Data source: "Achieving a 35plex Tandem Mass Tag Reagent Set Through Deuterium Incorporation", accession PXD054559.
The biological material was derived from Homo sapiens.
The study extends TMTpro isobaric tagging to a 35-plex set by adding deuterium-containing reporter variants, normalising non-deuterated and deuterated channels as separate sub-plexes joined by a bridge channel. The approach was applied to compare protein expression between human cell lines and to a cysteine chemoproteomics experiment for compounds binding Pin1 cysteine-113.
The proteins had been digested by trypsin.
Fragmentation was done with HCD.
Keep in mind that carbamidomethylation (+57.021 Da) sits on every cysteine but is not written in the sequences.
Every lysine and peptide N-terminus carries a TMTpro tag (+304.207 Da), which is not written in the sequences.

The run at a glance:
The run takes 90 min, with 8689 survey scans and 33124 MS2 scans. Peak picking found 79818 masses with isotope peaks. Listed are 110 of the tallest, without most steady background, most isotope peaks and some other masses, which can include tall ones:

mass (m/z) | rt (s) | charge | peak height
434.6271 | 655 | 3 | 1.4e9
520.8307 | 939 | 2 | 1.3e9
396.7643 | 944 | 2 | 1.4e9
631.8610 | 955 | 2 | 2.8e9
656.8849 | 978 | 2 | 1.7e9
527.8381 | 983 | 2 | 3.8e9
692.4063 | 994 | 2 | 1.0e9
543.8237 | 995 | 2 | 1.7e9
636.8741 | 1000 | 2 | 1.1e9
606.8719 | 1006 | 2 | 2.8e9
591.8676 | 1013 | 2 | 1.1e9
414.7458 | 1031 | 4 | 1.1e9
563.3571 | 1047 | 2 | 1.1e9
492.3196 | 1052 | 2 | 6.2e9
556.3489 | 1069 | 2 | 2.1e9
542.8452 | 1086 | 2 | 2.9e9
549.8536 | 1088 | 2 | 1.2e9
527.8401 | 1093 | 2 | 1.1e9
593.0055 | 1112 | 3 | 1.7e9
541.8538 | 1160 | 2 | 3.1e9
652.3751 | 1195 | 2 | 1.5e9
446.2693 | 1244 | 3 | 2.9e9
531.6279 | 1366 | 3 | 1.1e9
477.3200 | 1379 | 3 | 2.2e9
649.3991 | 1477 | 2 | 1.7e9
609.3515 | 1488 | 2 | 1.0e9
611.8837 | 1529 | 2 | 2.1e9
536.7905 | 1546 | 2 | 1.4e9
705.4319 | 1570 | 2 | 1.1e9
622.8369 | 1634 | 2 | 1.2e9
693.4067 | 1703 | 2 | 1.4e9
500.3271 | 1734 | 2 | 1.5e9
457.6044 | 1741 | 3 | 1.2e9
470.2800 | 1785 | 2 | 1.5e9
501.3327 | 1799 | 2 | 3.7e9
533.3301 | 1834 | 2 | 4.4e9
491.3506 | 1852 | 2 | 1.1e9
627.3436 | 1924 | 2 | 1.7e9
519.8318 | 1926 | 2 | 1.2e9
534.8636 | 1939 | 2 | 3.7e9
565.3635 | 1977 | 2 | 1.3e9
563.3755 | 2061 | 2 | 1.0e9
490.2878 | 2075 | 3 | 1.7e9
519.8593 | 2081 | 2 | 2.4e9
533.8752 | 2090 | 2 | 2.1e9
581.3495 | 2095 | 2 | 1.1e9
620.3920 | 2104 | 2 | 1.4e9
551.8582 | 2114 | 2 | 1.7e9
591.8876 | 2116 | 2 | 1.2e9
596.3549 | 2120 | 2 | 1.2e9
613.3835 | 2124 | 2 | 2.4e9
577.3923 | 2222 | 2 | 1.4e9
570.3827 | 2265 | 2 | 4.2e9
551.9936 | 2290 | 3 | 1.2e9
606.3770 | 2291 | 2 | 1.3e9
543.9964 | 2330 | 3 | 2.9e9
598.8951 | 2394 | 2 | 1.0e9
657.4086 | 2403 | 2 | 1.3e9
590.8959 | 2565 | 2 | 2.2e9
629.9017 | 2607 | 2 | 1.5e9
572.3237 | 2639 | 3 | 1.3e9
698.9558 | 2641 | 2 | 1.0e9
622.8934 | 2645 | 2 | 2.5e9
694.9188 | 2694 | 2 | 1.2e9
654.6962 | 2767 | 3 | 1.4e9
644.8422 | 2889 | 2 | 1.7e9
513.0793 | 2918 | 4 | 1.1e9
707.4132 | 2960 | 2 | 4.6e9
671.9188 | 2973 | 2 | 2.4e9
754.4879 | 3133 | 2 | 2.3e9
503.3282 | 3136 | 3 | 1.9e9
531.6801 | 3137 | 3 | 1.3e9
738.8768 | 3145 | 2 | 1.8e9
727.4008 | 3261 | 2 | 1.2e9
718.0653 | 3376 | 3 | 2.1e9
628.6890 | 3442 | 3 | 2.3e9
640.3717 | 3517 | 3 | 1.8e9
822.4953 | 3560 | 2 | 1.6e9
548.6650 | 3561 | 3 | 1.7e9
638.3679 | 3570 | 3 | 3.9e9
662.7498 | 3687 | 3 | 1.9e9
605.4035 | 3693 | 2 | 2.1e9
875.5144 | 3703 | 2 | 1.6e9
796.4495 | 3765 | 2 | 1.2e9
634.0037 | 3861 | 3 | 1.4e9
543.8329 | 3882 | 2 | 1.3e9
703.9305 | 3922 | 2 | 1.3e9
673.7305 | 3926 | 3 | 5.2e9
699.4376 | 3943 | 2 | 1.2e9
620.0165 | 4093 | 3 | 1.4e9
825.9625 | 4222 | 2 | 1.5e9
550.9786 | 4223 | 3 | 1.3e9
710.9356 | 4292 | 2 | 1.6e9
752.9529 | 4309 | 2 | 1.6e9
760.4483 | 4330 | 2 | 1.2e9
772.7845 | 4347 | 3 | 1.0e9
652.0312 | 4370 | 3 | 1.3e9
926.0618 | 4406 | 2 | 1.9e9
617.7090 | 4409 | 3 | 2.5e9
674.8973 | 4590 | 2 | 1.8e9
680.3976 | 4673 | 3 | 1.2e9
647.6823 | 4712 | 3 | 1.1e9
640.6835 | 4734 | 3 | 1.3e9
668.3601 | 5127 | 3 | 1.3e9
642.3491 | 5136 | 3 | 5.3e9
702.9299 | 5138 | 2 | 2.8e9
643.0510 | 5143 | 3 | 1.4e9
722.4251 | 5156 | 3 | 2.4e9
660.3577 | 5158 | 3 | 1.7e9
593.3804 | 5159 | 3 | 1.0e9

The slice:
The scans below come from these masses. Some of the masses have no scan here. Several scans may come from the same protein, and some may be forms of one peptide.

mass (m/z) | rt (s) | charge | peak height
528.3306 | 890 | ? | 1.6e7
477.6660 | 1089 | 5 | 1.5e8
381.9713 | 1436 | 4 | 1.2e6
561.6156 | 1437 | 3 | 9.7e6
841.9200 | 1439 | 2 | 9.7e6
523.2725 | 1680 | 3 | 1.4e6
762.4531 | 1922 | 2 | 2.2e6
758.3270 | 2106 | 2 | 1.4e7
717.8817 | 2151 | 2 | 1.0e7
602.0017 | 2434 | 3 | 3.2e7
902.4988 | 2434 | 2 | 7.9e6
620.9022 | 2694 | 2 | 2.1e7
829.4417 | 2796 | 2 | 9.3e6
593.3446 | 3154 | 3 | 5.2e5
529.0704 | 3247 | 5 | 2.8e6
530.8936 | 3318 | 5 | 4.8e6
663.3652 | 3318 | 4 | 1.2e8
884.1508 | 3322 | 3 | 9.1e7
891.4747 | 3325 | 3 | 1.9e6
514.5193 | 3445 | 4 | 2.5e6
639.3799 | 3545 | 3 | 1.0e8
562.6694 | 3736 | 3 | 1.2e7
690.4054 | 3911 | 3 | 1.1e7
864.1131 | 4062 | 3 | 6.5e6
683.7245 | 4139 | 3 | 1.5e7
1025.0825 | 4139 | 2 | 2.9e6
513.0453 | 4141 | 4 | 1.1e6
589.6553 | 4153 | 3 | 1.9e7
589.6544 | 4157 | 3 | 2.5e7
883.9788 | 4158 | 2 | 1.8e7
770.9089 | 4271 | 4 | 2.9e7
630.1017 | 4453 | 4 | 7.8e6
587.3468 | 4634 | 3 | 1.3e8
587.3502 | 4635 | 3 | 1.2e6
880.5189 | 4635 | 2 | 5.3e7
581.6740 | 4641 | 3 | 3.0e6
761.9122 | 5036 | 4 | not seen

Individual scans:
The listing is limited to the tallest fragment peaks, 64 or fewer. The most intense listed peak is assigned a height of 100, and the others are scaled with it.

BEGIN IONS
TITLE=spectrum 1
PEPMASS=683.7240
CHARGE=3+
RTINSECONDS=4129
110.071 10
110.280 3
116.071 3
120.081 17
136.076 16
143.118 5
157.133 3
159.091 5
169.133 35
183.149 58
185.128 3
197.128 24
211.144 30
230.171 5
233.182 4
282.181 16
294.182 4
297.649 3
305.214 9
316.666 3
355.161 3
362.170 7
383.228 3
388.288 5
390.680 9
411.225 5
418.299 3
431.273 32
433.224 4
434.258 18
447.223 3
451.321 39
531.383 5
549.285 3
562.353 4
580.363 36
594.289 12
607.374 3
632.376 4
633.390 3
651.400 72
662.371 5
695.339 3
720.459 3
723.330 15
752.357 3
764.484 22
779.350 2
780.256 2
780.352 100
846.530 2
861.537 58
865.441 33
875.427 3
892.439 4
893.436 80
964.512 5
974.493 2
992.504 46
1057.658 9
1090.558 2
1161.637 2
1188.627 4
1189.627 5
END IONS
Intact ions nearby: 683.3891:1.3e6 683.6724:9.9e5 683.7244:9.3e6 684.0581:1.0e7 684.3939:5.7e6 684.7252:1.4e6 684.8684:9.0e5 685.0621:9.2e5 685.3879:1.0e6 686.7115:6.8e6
Call: ECEGIVPVPLAEK
Probability: 0.99
What each peak is:
451.321: y1+
580.363: y2+
651.400: y3+
764.484: y4+
861.537: y5+
431.273: y5++
1057.658: y7+
434.258: b1+
594.289: b2+
723.330: b3+
780.352: b4+
893.436: b5+
992.504: b6+
1188.627: b8+
562.353: y2-H2O+
633.390: y3-H2O+
875.427: b5-H2O+
974.493: b6-H2O+
695.339: a3+
752.357: a4+
865.441: a5+
964.512: a6+
157.133: internal LA-CO
169.133: internal VP-CO
183.149: internal PL-CO
185.128: internal LA
197.128: internal VP
211.144: internal PL
282.181: internal PLA
294.182: internal PVP
411.225: internal PLAE
305.214: tag ion
1189.627: b8+ M+1

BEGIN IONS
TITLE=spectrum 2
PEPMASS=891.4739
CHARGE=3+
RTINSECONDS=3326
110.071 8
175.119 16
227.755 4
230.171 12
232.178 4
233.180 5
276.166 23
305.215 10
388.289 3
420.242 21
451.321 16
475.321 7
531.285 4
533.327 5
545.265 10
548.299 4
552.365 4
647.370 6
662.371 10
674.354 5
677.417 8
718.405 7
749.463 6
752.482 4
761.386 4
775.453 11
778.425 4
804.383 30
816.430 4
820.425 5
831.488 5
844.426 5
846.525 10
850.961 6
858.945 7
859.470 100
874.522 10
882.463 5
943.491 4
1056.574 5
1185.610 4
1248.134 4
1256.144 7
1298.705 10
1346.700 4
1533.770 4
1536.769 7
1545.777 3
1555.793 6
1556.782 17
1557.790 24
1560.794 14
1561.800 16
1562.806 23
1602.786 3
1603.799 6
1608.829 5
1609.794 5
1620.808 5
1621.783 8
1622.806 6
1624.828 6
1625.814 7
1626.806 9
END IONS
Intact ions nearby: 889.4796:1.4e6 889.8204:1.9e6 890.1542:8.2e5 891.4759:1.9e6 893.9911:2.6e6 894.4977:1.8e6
Call: DQVAIHEAMEQQTISITK with a sodium ion in place of a proton (+21.982 Da) (unlocalised)
Probability: 0.40
What each peak is:
451.321: y1+
552.365: y2+
752.482: y4+
420.242: b1+
548.299: b2+
647.370: b3+
718.405: b4+
831.488: b5+
844.426: y12-NH3++
110.071: immonium H
305.215: tag ion

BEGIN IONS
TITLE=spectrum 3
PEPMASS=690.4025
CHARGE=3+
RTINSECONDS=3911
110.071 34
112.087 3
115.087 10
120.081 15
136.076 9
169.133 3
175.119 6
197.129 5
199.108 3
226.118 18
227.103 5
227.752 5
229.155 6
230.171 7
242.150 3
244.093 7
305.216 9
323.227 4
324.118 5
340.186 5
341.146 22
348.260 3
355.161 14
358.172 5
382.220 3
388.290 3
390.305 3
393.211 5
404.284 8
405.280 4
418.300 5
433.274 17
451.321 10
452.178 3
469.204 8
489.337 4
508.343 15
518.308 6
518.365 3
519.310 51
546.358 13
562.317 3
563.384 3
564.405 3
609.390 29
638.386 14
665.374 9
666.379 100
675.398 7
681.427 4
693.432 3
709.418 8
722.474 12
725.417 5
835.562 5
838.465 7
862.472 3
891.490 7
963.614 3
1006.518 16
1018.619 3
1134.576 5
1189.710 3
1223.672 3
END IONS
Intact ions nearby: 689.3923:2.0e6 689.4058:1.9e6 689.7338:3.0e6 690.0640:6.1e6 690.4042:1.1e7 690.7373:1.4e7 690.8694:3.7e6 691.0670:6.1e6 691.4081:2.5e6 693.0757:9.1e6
Call: unidentified

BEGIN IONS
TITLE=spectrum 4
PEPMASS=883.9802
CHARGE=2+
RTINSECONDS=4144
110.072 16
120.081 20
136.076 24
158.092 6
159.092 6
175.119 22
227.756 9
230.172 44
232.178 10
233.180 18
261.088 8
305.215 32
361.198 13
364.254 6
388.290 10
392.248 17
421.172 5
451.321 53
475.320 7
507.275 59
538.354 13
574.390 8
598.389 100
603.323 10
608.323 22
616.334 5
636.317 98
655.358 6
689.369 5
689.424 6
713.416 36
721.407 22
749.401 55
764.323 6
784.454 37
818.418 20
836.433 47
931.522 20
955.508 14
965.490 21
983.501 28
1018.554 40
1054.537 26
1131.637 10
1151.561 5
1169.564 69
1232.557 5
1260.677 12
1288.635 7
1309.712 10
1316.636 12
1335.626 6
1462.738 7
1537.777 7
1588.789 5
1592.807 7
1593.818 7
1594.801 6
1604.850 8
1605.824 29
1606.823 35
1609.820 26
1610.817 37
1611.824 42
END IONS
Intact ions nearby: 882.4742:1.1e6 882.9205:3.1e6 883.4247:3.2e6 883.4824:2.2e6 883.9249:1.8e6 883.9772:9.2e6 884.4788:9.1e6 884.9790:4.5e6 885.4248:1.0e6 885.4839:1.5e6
Call: SDEISFADFK
Probability: 0.99
What each peak is:
451.321: y1+
598.389: y2+
713.416: y3+
784.454: y4+
931.522: y5+
1018.554: y6+
1131.637: y7+
1260.677: y8+
392.248: b1+
507.275: b2+
636.317: b3+
749.401: b4+
836.433: b5+
983.501: b6+
1054.537: b7+
1169.564: b8+
1316.636: b9+
818.418: b5-H2O+
965.490: b6-H2O+
1151.561: b8-H2O+
364.254: a1+
608.323: a3+
721.407: a4+
955.508: a6+
1288.635: a9+
421.172: internal SFAD
120.081: immonium F
305.215: tag ion

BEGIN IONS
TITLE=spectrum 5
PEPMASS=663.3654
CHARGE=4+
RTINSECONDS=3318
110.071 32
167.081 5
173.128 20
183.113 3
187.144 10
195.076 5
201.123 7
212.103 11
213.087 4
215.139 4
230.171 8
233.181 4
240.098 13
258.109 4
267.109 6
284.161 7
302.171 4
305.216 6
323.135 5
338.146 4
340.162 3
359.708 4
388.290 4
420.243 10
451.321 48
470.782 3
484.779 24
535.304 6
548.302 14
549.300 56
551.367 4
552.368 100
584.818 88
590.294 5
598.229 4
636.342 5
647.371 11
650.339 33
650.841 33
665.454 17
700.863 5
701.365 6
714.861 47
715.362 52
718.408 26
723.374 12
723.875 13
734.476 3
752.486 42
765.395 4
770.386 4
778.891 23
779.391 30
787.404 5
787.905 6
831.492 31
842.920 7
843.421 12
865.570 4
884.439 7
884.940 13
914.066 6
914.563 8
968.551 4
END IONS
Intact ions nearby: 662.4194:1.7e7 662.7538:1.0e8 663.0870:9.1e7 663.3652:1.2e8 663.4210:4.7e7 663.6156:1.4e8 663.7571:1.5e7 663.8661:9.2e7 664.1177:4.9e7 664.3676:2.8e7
Call: DQVAIHEAMEQQTISITK
Probability: 0.99
What each peak is:
451.321: y1+
552.368: y2+
665.454: y3+
752.486: y4+
865.570: y5+
420.243: b1+
548.302: b2+
647.371: b3+
718.408: b4+
831.492: b5+
968.551: b6+
484.779: b6++
549.300: b7++
584.818: b8++
650.339: b9++
714.861: b10++
778.891: b11++
842.920: b12++
734.476: y4-H2O+
884.439: b13-H2O++
173.128: internal IS-CO
183.113: internal IS-H2O
187.144: internal TI-CO
201.123: internal IS
215.139: internal TI
240.098: internal EQ-H2O
258.109: internal EQ
267.109: internal HE
284.161: internal TIS-H2O
302.171: internal TIS
338.146: internal HEA
110.071: immonium H
305.216: tag ion
650.841: b9++ M+1
715.362: b10++ M+1
779.391: b11++ M+1
843.421: b12++ M+1
884.940: b13-H2O++ M+1

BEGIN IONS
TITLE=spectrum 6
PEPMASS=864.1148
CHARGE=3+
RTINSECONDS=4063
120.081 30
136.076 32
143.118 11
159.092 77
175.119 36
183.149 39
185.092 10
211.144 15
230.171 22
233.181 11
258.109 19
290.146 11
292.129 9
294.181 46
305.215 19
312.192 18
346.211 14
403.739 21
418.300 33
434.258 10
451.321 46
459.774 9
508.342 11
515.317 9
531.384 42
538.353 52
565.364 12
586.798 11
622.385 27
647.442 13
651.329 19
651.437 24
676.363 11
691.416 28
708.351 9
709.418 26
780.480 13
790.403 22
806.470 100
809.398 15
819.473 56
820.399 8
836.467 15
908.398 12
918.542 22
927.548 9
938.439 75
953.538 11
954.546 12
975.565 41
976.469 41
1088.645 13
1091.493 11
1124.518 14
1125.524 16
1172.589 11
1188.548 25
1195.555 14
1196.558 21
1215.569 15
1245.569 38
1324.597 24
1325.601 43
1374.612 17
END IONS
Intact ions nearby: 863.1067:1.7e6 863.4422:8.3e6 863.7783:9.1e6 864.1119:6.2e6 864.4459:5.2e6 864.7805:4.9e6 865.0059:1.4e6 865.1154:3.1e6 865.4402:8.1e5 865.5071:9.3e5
Call: ILCQVGLQEGPDGENSSLVDR
Probability: 0.90
What each peak is:
175.119: y1+
290.146: y2+
676.363: y6+
790.403: y7+
976.469: y9+
1091.493: y10+
1188.548: y11+
1245.569: y12+
1374.612: y13+
418.300: b1+
531.384: b2+
691.416: b3+
819.473: b4+
918.542: b5+
975.565: b6+
1088.645: b7+
305.215: tag ion

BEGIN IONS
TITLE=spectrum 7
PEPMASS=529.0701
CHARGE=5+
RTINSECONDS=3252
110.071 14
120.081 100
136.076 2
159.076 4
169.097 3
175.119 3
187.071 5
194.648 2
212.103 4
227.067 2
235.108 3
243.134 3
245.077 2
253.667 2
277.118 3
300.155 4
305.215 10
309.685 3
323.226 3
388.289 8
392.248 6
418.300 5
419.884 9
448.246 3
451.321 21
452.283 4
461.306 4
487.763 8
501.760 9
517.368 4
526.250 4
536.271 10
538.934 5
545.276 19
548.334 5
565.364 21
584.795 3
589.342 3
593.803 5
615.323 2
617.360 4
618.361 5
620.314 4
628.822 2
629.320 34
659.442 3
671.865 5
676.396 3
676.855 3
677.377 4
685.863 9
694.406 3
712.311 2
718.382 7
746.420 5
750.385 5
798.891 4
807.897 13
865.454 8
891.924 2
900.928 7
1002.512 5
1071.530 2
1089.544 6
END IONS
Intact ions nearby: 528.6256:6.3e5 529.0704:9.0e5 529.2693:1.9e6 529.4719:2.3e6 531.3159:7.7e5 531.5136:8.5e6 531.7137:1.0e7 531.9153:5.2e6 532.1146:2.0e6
Call: FHEFHSPALEDADFENK
Probability: 0.99
What each peak is:
451.321: y1+
565.364: y2+
694.406: y3+
452.283: b1+
589.342: b2+
718.382: b3+
865.454: b4+
1002.512: b5+
501.760: b5++
1089.544: b6+
545.276: b6++
593.803: b7++
629.320: b8++
419.884: b8+++
685.863: b9++
750.385: b10++
807.897: b11++
538.934: b11+++
900.928: b13++
548.334: y2-NH3+
676.396: y3-H2O+
677.377: y3-NH3+
1071.530: b6-H2O+
536.271: b6-H2O++
584.795: b7-H2O++
620.314: b8-H2O++
676.855: b9-H2O++
798.891: b11-H2O++
891.924: b13-H2O++
159.076: internal DA-CO
169.097: internal PA
187.071: internal DA
227.067: internal ED-H2O
243.134: internal LE
245.077: internal ED
277.118: internal EF
526.250: internal PALED
110.071: immonium H
120.081: immonium F
305.215: tag ion

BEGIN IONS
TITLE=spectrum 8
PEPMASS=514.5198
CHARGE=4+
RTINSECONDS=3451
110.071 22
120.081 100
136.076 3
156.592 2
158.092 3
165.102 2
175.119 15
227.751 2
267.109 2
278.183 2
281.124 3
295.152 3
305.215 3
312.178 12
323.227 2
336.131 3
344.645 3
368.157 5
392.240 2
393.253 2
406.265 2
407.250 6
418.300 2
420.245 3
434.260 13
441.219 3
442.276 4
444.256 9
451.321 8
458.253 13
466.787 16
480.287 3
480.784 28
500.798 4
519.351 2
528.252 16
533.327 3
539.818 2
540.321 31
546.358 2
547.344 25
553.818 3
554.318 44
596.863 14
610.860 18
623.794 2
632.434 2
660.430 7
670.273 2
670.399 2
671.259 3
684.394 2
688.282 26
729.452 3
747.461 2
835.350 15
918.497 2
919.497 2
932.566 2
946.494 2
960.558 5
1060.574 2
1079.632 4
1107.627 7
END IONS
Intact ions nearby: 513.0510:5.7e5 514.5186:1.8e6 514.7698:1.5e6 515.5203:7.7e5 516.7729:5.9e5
Call: RPPSAFFLFCSEHR
Probability: 0.99
What each peak is:
175.119: y1+
312.178: y2+
156.592: y2++
441.219: y3+
528.252: y4+
688.282: y5+
344.645: y5++
835.350: y6+
407.250: b5++
960.558: b6+
480.784: b6++
1107.627: b7+
554.318: b7++
610.860: b8++
684.394: b9++
158.092: y1-NH3+
295.152: y2-NH3+
670.273: y5-H2O+
671.259: y5-NH3+
336.131: y5-NH3++
932.566: a6+
1079.632: a7+
267.109: internal EH
110.071: immonium H
120.081: immonium F
305.215: tag ion

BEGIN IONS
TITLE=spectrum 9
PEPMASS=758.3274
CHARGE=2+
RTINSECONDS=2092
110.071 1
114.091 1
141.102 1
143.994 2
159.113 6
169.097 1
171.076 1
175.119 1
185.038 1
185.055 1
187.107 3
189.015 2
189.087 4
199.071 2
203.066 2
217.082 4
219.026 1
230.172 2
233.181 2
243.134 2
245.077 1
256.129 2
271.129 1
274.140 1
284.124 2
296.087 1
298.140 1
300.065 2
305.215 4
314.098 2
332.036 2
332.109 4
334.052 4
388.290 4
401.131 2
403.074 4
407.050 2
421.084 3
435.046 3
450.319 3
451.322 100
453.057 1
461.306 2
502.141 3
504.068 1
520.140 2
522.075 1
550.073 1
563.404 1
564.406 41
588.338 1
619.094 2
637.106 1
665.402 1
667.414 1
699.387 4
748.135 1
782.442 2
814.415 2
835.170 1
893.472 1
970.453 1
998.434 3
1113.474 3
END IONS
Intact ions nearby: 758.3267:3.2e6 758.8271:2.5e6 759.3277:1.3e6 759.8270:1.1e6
Call: unknown

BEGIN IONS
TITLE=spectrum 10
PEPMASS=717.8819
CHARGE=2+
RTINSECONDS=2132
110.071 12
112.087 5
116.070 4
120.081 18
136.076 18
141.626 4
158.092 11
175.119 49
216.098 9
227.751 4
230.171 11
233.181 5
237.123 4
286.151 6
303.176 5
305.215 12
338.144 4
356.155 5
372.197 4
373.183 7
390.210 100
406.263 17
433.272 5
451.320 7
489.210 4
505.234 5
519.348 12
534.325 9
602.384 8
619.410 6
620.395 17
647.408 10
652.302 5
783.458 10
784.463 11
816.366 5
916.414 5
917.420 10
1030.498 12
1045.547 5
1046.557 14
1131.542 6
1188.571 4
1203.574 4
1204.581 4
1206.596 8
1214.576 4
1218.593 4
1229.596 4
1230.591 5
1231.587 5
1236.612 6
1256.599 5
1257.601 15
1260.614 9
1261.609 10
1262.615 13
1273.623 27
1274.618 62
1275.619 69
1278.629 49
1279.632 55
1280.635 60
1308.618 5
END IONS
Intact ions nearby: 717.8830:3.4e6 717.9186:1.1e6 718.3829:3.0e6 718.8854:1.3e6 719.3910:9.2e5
Call: TITYFDSQR
Probability: 0.99
What each peak is:
175.119: y1+
303.176: y2+
390.210: y3+
505.234: y4+
652.302: y5+
916.414: y7+
406.263: b1+
519.348: b2+
620.395: b3+
783.458: b4+
1045.547: b6+
158.092: y1-NH3+
286.151: y2-NH3+
372.197: y3-H2O+
373.183: y3-NH3+
602.384: b3-H2O+
112.087: immonium R-NH3
120.081: immonium F
136.076: immonium Y
305.215: tag ion

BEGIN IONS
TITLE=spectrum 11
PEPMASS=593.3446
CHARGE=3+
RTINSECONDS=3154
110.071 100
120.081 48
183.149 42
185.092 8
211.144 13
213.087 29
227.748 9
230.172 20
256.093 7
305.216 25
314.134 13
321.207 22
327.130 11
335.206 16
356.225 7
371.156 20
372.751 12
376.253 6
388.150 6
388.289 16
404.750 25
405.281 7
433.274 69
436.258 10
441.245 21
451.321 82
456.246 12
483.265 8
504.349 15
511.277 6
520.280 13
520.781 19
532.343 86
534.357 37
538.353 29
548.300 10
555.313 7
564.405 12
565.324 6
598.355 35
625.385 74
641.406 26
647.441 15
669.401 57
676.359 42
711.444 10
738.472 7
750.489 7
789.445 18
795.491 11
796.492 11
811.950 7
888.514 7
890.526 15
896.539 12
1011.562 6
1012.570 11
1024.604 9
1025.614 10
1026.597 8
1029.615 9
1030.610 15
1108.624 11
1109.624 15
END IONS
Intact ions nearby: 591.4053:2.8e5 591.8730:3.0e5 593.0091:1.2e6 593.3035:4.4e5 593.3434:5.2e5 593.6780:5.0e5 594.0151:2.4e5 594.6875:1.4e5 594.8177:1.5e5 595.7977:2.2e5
Call: AGDQLVPDNLK
Probability: 0.90
What each peak is:
451.321: y1+
564.405: y2+
890.526: y5+
376.253: b1+
433.274: b2+
548.300: b3+
676.359: b4+
789.445: b5+
888.514: b6+
405.281: a2+
305.216: tag ion
Probable second peptide in the scan: QVHPDTGISSK/3 at m/z 593.01, with b2+ 532.343, y2+ 538.353, y3+ 625.385, b3+ 669.401, y4+ 738.472, y5+ 795.491, y6+ 896.539, y7+ 1011.562, y8+ 1108.624

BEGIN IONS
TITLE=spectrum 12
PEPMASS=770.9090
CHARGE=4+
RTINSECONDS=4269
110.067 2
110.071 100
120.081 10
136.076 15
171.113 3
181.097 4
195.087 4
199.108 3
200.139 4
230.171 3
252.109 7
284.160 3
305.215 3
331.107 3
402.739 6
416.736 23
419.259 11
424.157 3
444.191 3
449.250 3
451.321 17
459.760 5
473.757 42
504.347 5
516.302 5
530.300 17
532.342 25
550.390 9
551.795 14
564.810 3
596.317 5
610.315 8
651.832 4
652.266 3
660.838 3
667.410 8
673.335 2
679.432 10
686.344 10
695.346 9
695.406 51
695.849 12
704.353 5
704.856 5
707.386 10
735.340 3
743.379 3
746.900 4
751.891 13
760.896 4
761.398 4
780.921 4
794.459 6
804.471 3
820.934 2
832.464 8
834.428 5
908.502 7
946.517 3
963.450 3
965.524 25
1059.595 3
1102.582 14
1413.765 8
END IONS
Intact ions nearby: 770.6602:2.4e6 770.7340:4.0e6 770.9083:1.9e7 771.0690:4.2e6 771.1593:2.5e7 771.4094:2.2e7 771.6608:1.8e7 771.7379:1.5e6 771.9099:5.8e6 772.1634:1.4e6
Call: NLYHNLCTSLFPTIHGNDEVK
Probability: 0.99
What each peak is:
451.321: y1+
550.390: y2+
679.432: y3+
794.459: y4+
908.502: y5+
965.524: y6+
1102.582: y7+
551.795: y7++
1413.765: y10+
707.386: y10++
780.921: y11++
419.259: b1+
532.342: b2+
695.406: b3+
832.464: b4+
416.736: b4++
473.757: b5++
1059.595: b6+
530.300: b6++
610.315: b7++
660.838: b8++
704.353: b9++
760.896: b10++
834.428: b11++
651.832: b8-H2O++
695.346: b9-H2O++
751.891: b10-H2O++
504.347: a2+
667.410: a3+
804.471: a4+
171.113: internal PT-CO
181.097: internal PT-H2O
195.087: internal HG
199.108: internal PT
252.109: internal HN
424.157: internal HGND
449.250: internal PTIH
110.071: immonium H
120.081: immonium F
136.076: immonium Y
305.215: tag ion
695.849: b9-H2O++ M+1
704.856: b9++ M+1
761.398: b10++ M+1

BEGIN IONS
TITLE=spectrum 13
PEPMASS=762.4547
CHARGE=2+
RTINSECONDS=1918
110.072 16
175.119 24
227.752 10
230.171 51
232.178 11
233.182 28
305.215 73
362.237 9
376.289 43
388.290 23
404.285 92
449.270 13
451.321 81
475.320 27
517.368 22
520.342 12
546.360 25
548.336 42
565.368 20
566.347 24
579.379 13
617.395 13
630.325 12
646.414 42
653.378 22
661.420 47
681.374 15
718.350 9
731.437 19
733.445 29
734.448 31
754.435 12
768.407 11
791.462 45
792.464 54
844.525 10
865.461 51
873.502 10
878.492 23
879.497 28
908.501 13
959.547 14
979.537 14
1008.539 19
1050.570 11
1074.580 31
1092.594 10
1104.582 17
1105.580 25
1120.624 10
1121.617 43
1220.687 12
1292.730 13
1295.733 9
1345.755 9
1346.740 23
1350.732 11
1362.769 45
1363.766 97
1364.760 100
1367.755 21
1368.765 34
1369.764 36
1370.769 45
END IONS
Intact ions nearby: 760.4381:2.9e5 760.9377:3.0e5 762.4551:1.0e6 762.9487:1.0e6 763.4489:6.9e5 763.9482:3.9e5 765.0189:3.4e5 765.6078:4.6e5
Call: VLESPENK
Probability: 0.99
What each peak is:
451.321: y1+
565.368: y2+
791.462: y4+
878.492: y5+
1120.624: y7+
404.285: b1+
517.368: b2+
646.414: b3+
733.445: b4+
959.547: b6+
548.336: y2-NH3+
376.289: a1+
305.215: tag ion

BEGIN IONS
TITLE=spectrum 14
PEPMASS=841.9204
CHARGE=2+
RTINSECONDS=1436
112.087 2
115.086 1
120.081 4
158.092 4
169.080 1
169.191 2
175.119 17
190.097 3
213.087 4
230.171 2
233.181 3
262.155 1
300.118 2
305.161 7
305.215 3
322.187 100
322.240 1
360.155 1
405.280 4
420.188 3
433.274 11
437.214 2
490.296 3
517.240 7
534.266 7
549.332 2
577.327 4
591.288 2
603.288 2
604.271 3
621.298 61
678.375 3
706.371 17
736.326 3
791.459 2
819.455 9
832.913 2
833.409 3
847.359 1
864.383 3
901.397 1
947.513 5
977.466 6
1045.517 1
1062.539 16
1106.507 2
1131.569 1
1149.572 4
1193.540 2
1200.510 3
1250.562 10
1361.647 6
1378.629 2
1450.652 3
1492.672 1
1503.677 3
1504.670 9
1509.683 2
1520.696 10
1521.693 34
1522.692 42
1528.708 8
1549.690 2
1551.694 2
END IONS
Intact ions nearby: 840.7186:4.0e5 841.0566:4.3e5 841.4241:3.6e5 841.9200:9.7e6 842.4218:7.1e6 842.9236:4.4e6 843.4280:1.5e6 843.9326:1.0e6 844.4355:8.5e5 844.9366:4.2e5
Call: QGSEIQDSPDFR
Probability: 0.99
What each peak is:
175.119: y1+
322.187: y2+
437.214: y3+
534.266: y4+
621.298: y5+
736.326: y6+
864.383: y7+
977.466: y8+
1106.507: y9+
1193.540: y10+
1250.562: y11+
433.274: b1+
490.296: b2+
577.327: b3+
706.371: b4+
819.455: b5+
947.513: b6+
1062.539: b7+
1149.572: b8+
1361.647: b10+
158.092: y1-NH3+
305.161: y2-NH3+
420.188: y3-NH3+
517.240: y4-NH3+
603.288: y5-H2O+
604.271: y5-NH3+
360.155: y6-NH3++
847.359: y7-NH3+
1045.517: b7-NH3+
1131.569: b8-H2O+
405.280: a1+
549.332: a3+
678.375: a4+
791.459: a5+
832.913: precursor-H2O++
833.409: precursor-NH3++
213.087: internal PD
300.118: internal DSP
112.087: immonium R-NH3
120.081: immonium F
305.215: tag ion

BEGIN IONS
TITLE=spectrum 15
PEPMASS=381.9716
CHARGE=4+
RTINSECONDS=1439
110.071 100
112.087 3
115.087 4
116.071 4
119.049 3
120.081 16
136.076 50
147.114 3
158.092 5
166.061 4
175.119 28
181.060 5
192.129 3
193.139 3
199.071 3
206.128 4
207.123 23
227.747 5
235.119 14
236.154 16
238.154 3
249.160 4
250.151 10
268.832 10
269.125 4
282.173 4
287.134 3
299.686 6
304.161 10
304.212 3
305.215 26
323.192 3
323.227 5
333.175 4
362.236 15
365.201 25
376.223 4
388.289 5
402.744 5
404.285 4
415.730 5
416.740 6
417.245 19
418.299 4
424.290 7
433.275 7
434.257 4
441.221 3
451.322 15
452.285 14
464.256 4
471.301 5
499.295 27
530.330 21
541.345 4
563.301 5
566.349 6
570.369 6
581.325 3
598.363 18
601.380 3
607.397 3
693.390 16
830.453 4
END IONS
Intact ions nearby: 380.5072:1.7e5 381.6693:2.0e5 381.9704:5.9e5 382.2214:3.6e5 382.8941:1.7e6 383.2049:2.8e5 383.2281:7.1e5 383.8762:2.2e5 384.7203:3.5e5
Call: GHVPHYLLER
Probability: 0.99
What each peak is:
175.119: y1+
304.161: y2+
417.245: y3+
530.330: y4+
693.390: y5+
830.453: y6+
415.730: y6++
464.256: y7++
362.236: b1+
499.295: b2+
250.151: b2++
598.363: b3+
299.686: b3++
416.740: b5++
158.092: y1-NH3+
287.134: y2-NH3+
471.301: a2+
570.369: a3+
207.123: internal PH-CO
235.119: internal PH
110.071: immonium H
112.087: immonium R-NH3
136.076: immonium Y
305.215: tag ion

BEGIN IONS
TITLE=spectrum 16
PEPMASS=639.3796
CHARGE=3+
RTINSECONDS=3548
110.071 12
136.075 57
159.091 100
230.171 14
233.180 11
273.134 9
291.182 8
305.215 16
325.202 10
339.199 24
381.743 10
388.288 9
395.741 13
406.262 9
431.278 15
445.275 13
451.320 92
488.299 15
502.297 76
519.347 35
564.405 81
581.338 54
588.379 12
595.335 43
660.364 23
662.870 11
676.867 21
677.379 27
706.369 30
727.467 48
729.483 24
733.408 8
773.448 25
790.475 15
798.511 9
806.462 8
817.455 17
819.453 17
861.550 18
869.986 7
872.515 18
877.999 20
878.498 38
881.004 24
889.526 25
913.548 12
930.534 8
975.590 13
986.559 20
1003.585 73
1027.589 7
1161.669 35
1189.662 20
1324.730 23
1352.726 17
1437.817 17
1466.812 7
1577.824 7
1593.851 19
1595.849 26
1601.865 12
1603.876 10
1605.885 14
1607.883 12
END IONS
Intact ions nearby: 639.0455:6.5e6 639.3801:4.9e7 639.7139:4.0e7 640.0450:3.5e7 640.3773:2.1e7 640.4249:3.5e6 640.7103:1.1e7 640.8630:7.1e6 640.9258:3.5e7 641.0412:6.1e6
Call: RSELVNWYLK
Probability: 0.99
What each peak is:
451.320: y1+
564.405: y2+
727.467: y3+
913.548: y4+
1027.589: y5+
339.199: b3++
790.475: b4+
395.741: b4++
445.275: b5++
1003.585: b6+
502.297: b6++
1189.662: b7+
595.335: b7++
1352.726: b8+
676.867: b8++
733.408: b9++
1437.817: y9-H2O+
660.364: b3-NH3+
773.448: b4-NH3+
872.515: b5-NH3+
986.559: b6-NH3+
975.590: a6+
1161.669: a7+
1324.730: a8+
136.075: immonium Y
159.091: immonium W
305.215: tag ion

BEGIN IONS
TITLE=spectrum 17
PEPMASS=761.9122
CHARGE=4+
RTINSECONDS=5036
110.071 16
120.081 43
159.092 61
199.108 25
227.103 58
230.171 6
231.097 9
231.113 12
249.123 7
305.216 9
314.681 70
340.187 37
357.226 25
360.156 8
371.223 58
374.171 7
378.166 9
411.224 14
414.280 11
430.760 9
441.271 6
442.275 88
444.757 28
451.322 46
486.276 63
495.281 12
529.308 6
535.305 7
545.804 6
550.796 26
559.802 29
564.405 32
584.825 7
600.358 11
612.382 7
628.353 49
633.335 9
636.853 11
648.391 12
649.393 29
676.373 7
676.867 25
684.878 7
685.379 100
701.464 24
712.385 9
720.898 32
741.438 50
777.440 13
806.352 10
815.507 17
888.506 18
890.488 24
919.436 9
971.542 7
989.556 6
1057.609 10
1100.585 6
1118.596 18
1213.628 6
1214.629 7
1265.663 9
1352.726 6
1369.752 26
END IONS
Call: HWLFTEFPELAPSQNQNHLK
Probability: 0.99
What each peak is:
451.322: y1+
564.405: y2+
701.464: y3+
815.507: y4+
1057.609: y6+
529.308: y6++
636.853: y8++
1369.752: y9+
685.379: y9++
720.898: y10++
777.440: y11++
890.488: y13++
442.275: b1+
628.353: b2+
314.681: b2++
741.438: b3+
371.223: b3++
888.506: b4+
444.757: b4++
989.556: b5+
495.281: b5++
1118.596: b6+
559.802: b6++
1265.663: b7+
633.335: b7++
584.825: y7-NH3++
1352.726: y9-NH3+
676.373: y9-H2O++
676.867: y9-NH3++
712.385: y10-NH3++
971.542: b5-H2O+
486.276: b5-H2O++
1100.585: b6-H2O+
550.796: b6-H2O++
414.280: a1+
600.358: a2+
199.108: internal PE-CO
227.103: internal PE
231.097: internal TE
231.113: internal FT-H2O
249.123: internal FT
340.187: internal PEL
360.156: internal FTE-H2O
374.171: internal EFP
378.166: internal FTE
411.224: internal PELA
110.071: immonium H
120.081: immonium F
159.092: immonium W
305.216: tag ion

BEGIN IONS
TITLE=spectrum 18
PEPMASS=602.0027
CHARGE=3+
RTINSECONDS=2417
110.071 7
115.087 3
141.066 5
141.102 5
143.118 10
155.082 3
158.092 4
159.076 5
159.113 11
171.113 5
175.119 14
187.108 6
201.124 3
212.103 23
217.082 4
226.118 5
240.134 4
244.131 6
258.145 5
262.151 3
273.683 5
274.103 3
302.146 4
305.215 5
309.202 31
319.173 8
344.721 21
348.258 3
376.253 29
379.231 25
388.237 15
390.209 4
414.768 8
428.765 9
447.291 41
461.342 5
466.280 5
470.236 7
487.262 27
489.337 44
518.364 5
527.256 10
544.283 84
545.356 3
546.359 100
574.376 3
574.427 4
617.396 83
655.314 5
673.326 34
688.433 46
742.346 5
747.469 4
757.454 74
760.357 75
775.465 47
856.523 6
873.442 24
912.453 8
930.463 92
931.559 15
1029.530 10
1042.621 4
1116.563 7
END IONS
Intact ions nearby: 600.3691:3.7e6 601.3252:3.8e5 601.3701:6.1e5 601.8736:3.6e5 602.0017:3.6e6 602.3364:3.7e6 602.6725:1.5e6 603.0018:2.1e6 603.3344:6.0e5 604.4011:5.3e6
Call: AAVAASVGLSEGPAGSR
Probability: 0.99
What each peak is:
175.119: y1+
262.151: y2+
319.173: y3+
390.209: y4+
487.262: y5+
544.283: y6+
673.326: y7+
760.357: y8+
873.442: y9+
930.463: y10+
1029.530: y11+
1116.563: y12+
376.253: b1+
447.291: b2+
546.359: b3+
617.396: b4+
688.433: b5+
775.465: b6+
931.559: b8+
158.092: y1-NH3+
302.146: y3-NH3+
470.236: y5-NH3+
527.256: y6-NH3+
655.314: y7-H2O+
742.346: y8-H2O+
912.453: y10-H2O+
757.454: b6-H2O+
856.523: b7-H2O+
348.258: a1+
518.364: a3+
747.469: a6+
141.066: internal AS-H2O
143.118: internal AV-CO
155.082: internal GP
159.076: internal AS
159.113: internal SV-CO
171.113: internal AV
187.108: internal SV
201.124: internal LS
217.082: internal SE
226.118: internal GPA
240.134: internal ASV-H2O
244.131: internal SVG
258.145: internal ASV
274.103: internal SEG
305.215: tag ion

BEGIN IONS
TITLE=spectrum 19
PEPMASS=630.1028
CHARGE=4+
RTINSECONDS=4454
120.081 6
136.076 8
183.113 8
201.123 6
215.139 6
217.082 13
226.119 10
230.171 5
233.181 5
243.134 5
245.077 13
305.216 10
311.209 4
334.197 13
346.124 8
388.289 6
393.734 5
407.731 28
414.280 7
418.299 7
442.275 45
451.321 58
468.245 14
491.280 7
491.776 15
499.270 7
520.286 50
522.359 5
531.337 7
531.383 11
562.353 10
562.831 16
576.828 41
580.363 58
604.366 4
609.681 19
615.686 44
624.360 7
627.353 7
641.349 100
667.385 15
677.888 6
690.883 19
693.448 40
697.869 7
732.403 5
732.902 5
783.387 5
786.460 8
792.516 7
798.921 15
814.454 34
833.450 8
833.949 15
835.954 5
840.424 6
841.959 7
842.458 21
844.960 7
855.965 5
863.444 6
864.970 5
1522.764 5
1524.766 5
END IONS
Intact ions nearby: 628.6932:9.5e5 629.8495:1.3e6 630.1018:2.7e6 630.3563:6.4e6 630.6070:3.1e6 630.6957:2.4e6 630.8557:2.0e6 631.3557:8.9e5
Call: HPQFPAGLEVTDEVLEK
Probability: 0.99
What each peak is:
451.321: y1+
580.363: y2+
693.448: y3+
792.516: y4+
442.275: b1+
667.385: b3+
334.197: b3++
814.454: b4+
407.731: b4++
491.776: b6++
520.286: b7++
576.828: b8++
641.349: b9++
690.883: b10++
798.921: b12++
863.444: b13++
562.353: y2-H2O+
732.403: b11-H2O++
732.902: b11-NH3++
414.280: a1+
786.460: a4+
183.113: internal VT-H2O
201.123: internal VT
215.139: internal LE-CO
217.082: internal TD
226.119: internal PQ
243.134: internal LE
245.077: internal DE
346.124: internal TDE
468.245: internal PAGLE
120.081: immonium F
305.216: tag ion

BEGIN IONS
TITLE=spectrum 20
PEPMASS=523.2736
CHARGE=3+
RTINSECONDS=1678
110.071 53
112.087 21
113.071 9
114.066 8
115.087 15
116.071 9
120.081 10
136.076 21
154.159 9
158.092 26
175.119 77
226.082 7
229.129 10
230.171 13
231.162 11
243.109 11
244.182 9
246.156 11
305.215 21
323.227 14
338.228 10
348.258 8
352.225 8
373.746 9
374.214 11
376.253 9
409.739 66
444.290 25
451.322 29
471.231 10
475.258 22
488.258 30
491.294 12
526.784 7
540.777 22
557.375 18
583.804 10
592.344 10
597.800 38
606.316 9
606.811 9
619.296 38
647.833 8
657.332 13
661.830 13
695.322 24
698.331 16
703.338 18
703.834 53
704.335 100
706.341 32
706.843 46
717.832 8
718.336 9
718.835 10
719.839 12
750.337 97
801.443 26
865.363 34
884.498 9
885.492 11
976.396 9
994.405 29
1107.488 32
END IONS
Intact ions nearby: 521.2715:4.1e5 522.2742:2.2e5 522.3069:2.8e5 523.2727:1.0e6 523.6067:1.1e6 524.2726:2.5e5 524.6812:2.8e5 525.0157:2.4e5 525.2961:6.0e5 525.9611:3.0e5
Call: RIEDMMNQAR
Probability: 0.99
What each peak is:
175.119: y1+
246.156: y2+
374.214: y3+
488.258: y4+
619.296: y5+
750.337: y6+
865.363: y7+
994.405: y8+
1107.488: y9+
231.162: b1++
352.225: b3++
409.739: b4++
475.258: b5++
540.777: b6++
597.800: b7++
661.830: b8++
158.092: y1-NH3+
229.129: y2-NH3+
471.231: y4-NH3+
976.396: y8-H2O+
557.375: b2-NH3+
801.443: b4-NH3+
243.109: internal NQ
112.087: immonium R-NH3
305.215: tag ion

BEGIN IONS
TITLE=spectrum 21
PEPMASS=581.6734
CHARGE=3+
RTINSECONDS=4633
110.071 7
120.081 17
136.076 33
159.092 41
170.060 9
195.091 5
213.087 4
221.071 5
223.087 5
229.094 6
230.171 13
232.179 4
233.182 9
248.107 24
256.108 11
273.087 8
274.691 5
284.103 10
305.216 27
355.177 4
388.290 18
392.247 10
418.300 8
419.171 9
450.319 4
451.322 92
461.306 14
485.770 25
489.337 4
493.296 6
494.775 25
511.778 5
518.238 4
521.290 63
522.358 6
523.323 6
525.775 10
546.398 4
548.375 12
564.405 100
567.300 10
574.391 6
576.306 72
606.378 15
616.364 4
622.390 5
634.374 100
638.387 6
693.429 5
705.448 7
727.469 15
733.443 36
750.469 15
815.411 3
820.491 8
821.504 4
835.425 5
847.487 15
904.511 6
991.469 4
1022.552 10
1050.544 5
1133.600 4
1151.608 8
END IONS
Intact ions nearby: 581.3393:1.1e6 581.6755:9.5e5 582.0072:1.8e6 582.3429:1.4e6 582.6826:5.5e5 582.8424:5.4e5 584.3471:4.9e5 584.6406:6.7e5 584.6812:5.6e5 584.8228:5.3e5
Call: SELVN[Ammonia-loss]WYLK
Probability: 0.25
What each peak is:
451.322: y1+
564.405: y2+
727.469: y3+
392.247: b1+
521.290: b2+
634.374: b3+
733.443: b4+
546.398: y2-H2O+
616.364: b3-H2O+
493.296: a2+
606.378: a3+
705.448: a4+
256.108: internal N[Ammonia-loss]W-CO
284.103: internal N[Ammonia-loss]W
136.076: immonium Y
159.092: immonium W
305.216: tag ion

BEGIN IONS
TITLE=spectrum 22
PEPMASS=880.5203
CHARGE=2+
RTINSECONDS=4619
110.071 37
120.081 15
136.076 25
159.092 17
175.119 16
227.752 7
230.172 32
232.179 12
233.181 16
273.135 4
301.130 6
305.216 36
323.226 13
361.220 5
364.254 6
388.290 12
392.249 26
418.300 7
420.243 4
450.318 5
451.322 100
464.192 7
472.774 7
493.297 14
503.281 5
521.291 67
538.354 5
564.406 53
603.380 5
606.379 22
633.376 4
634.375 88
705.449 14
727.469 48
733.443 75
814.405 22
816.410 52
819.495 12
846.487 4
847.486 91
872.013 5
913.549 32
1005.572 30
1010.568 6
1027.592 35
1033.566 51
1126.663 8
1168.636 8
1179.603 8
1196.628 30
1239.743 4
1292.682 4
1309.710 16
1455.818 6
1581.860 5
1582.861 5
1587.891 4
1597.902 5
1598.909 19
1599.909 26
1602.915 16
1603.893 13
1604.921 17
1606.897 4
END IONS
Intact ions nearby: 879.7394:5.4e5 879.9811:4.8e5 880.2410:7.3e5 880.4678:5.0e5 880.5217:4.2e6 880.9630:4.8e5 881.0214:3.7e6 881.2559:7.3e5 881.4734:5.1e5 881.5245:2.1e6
Against scan 16, this peptide measures about 156.09 Da lighter. The peaks in common include that scan's y1+, y2+, y3+, y4+ and y5+. Moved by the same mass: that scan's b4+ to 634.375 (b3+ here), b6+ to 847.486 (b5+ here), b7+ to 1033.566 (b6+ here), b8+ to 1196.628 (b7+ here).
Call: SELVNWYLK
Probability: 0.99
What each peak is:
451.322: y1+
564.406: y2+
727.469: y3+
913.549: y4+
1027.592: y5+
1126.663: y6+
1239.743: y7+
392.249: b1+
521.291: b2+
634.375: b3+
733.443: b4+
847.486: b5+
1033.566: b6+
1196.628: b7+
1309.710: b8+
1010.568: y5-NH3+
503.281: b2-H2O+
1179.603: b7-NH3+
1292.682: b8-NH3+
364.254: a1+
493.297: a2+
606.379: a3+
705.449: a4+
819.495: a5+
1005.572: a6+
1168.636: a7+
872.013: precursor-NH3++
273.135: internal NW-CO
301.130: internal NW
464.192: internal NWY
136.076: immonium Y
159.092: immonium W
305.216: tag ion

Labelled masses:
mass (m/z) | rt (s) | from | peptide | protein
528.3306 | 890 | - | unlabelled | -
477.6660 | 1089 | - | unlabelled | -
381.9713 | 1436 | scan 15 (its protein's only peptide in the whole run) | GHVPHYLLER | ENKD1 (rests on one peptide)
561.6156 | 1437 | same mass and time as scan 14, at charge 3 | QGSEIQDSPDFR | PALLD
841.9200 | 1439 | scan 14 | QGSEIQDSPDFR | PALLD
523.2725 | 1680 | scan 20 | RIEDMMNQAR | HIP1R
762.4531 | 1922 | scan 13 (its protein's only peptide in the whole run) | VLESPENK | EHBP1L1 (rests on one peptide)
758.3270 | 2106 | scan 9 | unlabelled | -
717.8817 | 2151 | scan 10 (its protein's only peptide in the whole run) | TITYFDSQR | SENP3 (rests on one peptide)
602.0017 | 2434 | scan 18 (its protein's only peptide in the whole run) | AAVAASVGLSEGPAGSR | YRDC (rests on one peptide)
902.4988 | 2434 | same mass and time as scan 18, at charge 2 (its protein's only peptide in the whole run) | AAVAASVGLSEGPAGSR | YRDC (rests on one peptide)
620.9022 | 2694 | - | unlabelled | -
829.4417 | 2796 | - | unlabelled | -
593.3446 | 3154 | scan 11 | AGDQLVPDNLK | RAB3GAP1
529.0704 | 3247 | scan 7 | FHEFHSPALEDADFENK | EHD4
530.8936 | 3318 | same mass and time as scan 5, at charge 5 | DQVAIHEAMEQQTISITK | MCM6
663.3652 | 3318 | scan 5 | DQVAIHEAMEQQTISITK | MCM6
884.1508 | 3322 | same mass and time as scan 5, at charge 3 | DQVAIHEAMEQQTISITK | MCM6
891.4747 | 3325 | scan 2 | DQVAIHEAMEQQTISITK + a sodium ion in place of a proton (+21.982 Da) (site open) (only a guess) | MCM6, if the peptide is right
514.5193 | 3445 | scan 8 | RPPSAFFLFCSEHR | HMGB2
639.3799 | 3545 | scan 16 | RSELVNWYLK | MCM6
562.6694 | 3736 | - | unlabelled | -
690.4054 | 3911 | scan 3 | unlabelled | -
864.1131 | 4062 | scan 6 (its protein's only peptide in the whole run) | ILCQVGLQEGPDGENSSLVDR | UBR2 (rests on one peptide)
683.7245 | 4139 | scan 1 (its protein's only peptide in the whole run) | ECEGIVPVPLAEK | MRPS6 (rests on one peptide)
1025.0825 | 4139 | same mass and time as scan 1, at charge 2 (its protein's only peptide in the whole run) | ECEGIVPVPLAEK | MRPS6 (rests on one peptide)
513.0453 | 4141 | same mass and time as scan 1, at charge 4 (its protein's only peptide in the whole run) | ECEGIVPVPLAEK | MRPS6 (rests on one peptide)
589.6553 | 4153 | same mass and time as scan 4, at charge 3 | SDEISFADFK | RAB3GAP1
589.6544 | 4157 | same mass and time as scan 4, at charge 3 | SDEISFADFK | RAB3GAP1
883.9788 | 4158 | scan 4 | SDEISFADFK | RAB3GAP1
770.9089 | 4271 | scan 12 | NLYHNLCTSLFPTIHGNDEVK | MCM6
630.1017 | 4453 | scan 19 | HPQFPAGLEVTDEVLEK | HIP1R
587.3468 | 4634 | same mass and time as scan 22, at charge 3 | SELVNWYLK | MCM6
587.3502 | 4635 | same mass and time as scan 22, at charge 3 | SELVNWYLK | MCM6
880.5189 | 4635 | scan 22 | SELVNWYLK | MCM6
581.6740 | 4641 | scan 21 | SELVN[Ammonia-loss]WYLK (only a guess) | MCM6, if the peptide is right
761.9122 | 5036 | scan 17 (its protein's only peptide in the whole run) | HWLFTEFPELAPSQNQNHLK | METTL2B (or a close relative) (rests on one peptide)

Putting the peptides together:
- Scans 4 and 11: 2 peptides of Rab3 GTPase-activating protein catalytic subunit (RAB3GAP1, Q15042). These scans cover residues 62-71 and 552-562 of its 981 residues.
- Scans 5, 12, 16 and 22: 4 peptides of DNA replication licensing factor MCM6 (MCM6, Q14566). These scans cover residues 345-365, 469-486 and 745-754 of its 821 residues. Scans 2 and 21 may belong here too.
- Scans 19 and 20: 2 peptides of Huntingtin-interacting protein 1-related protein (HIP1R, O75146). These scans cover residues 147-163 and 800-809 of its 1068 residues.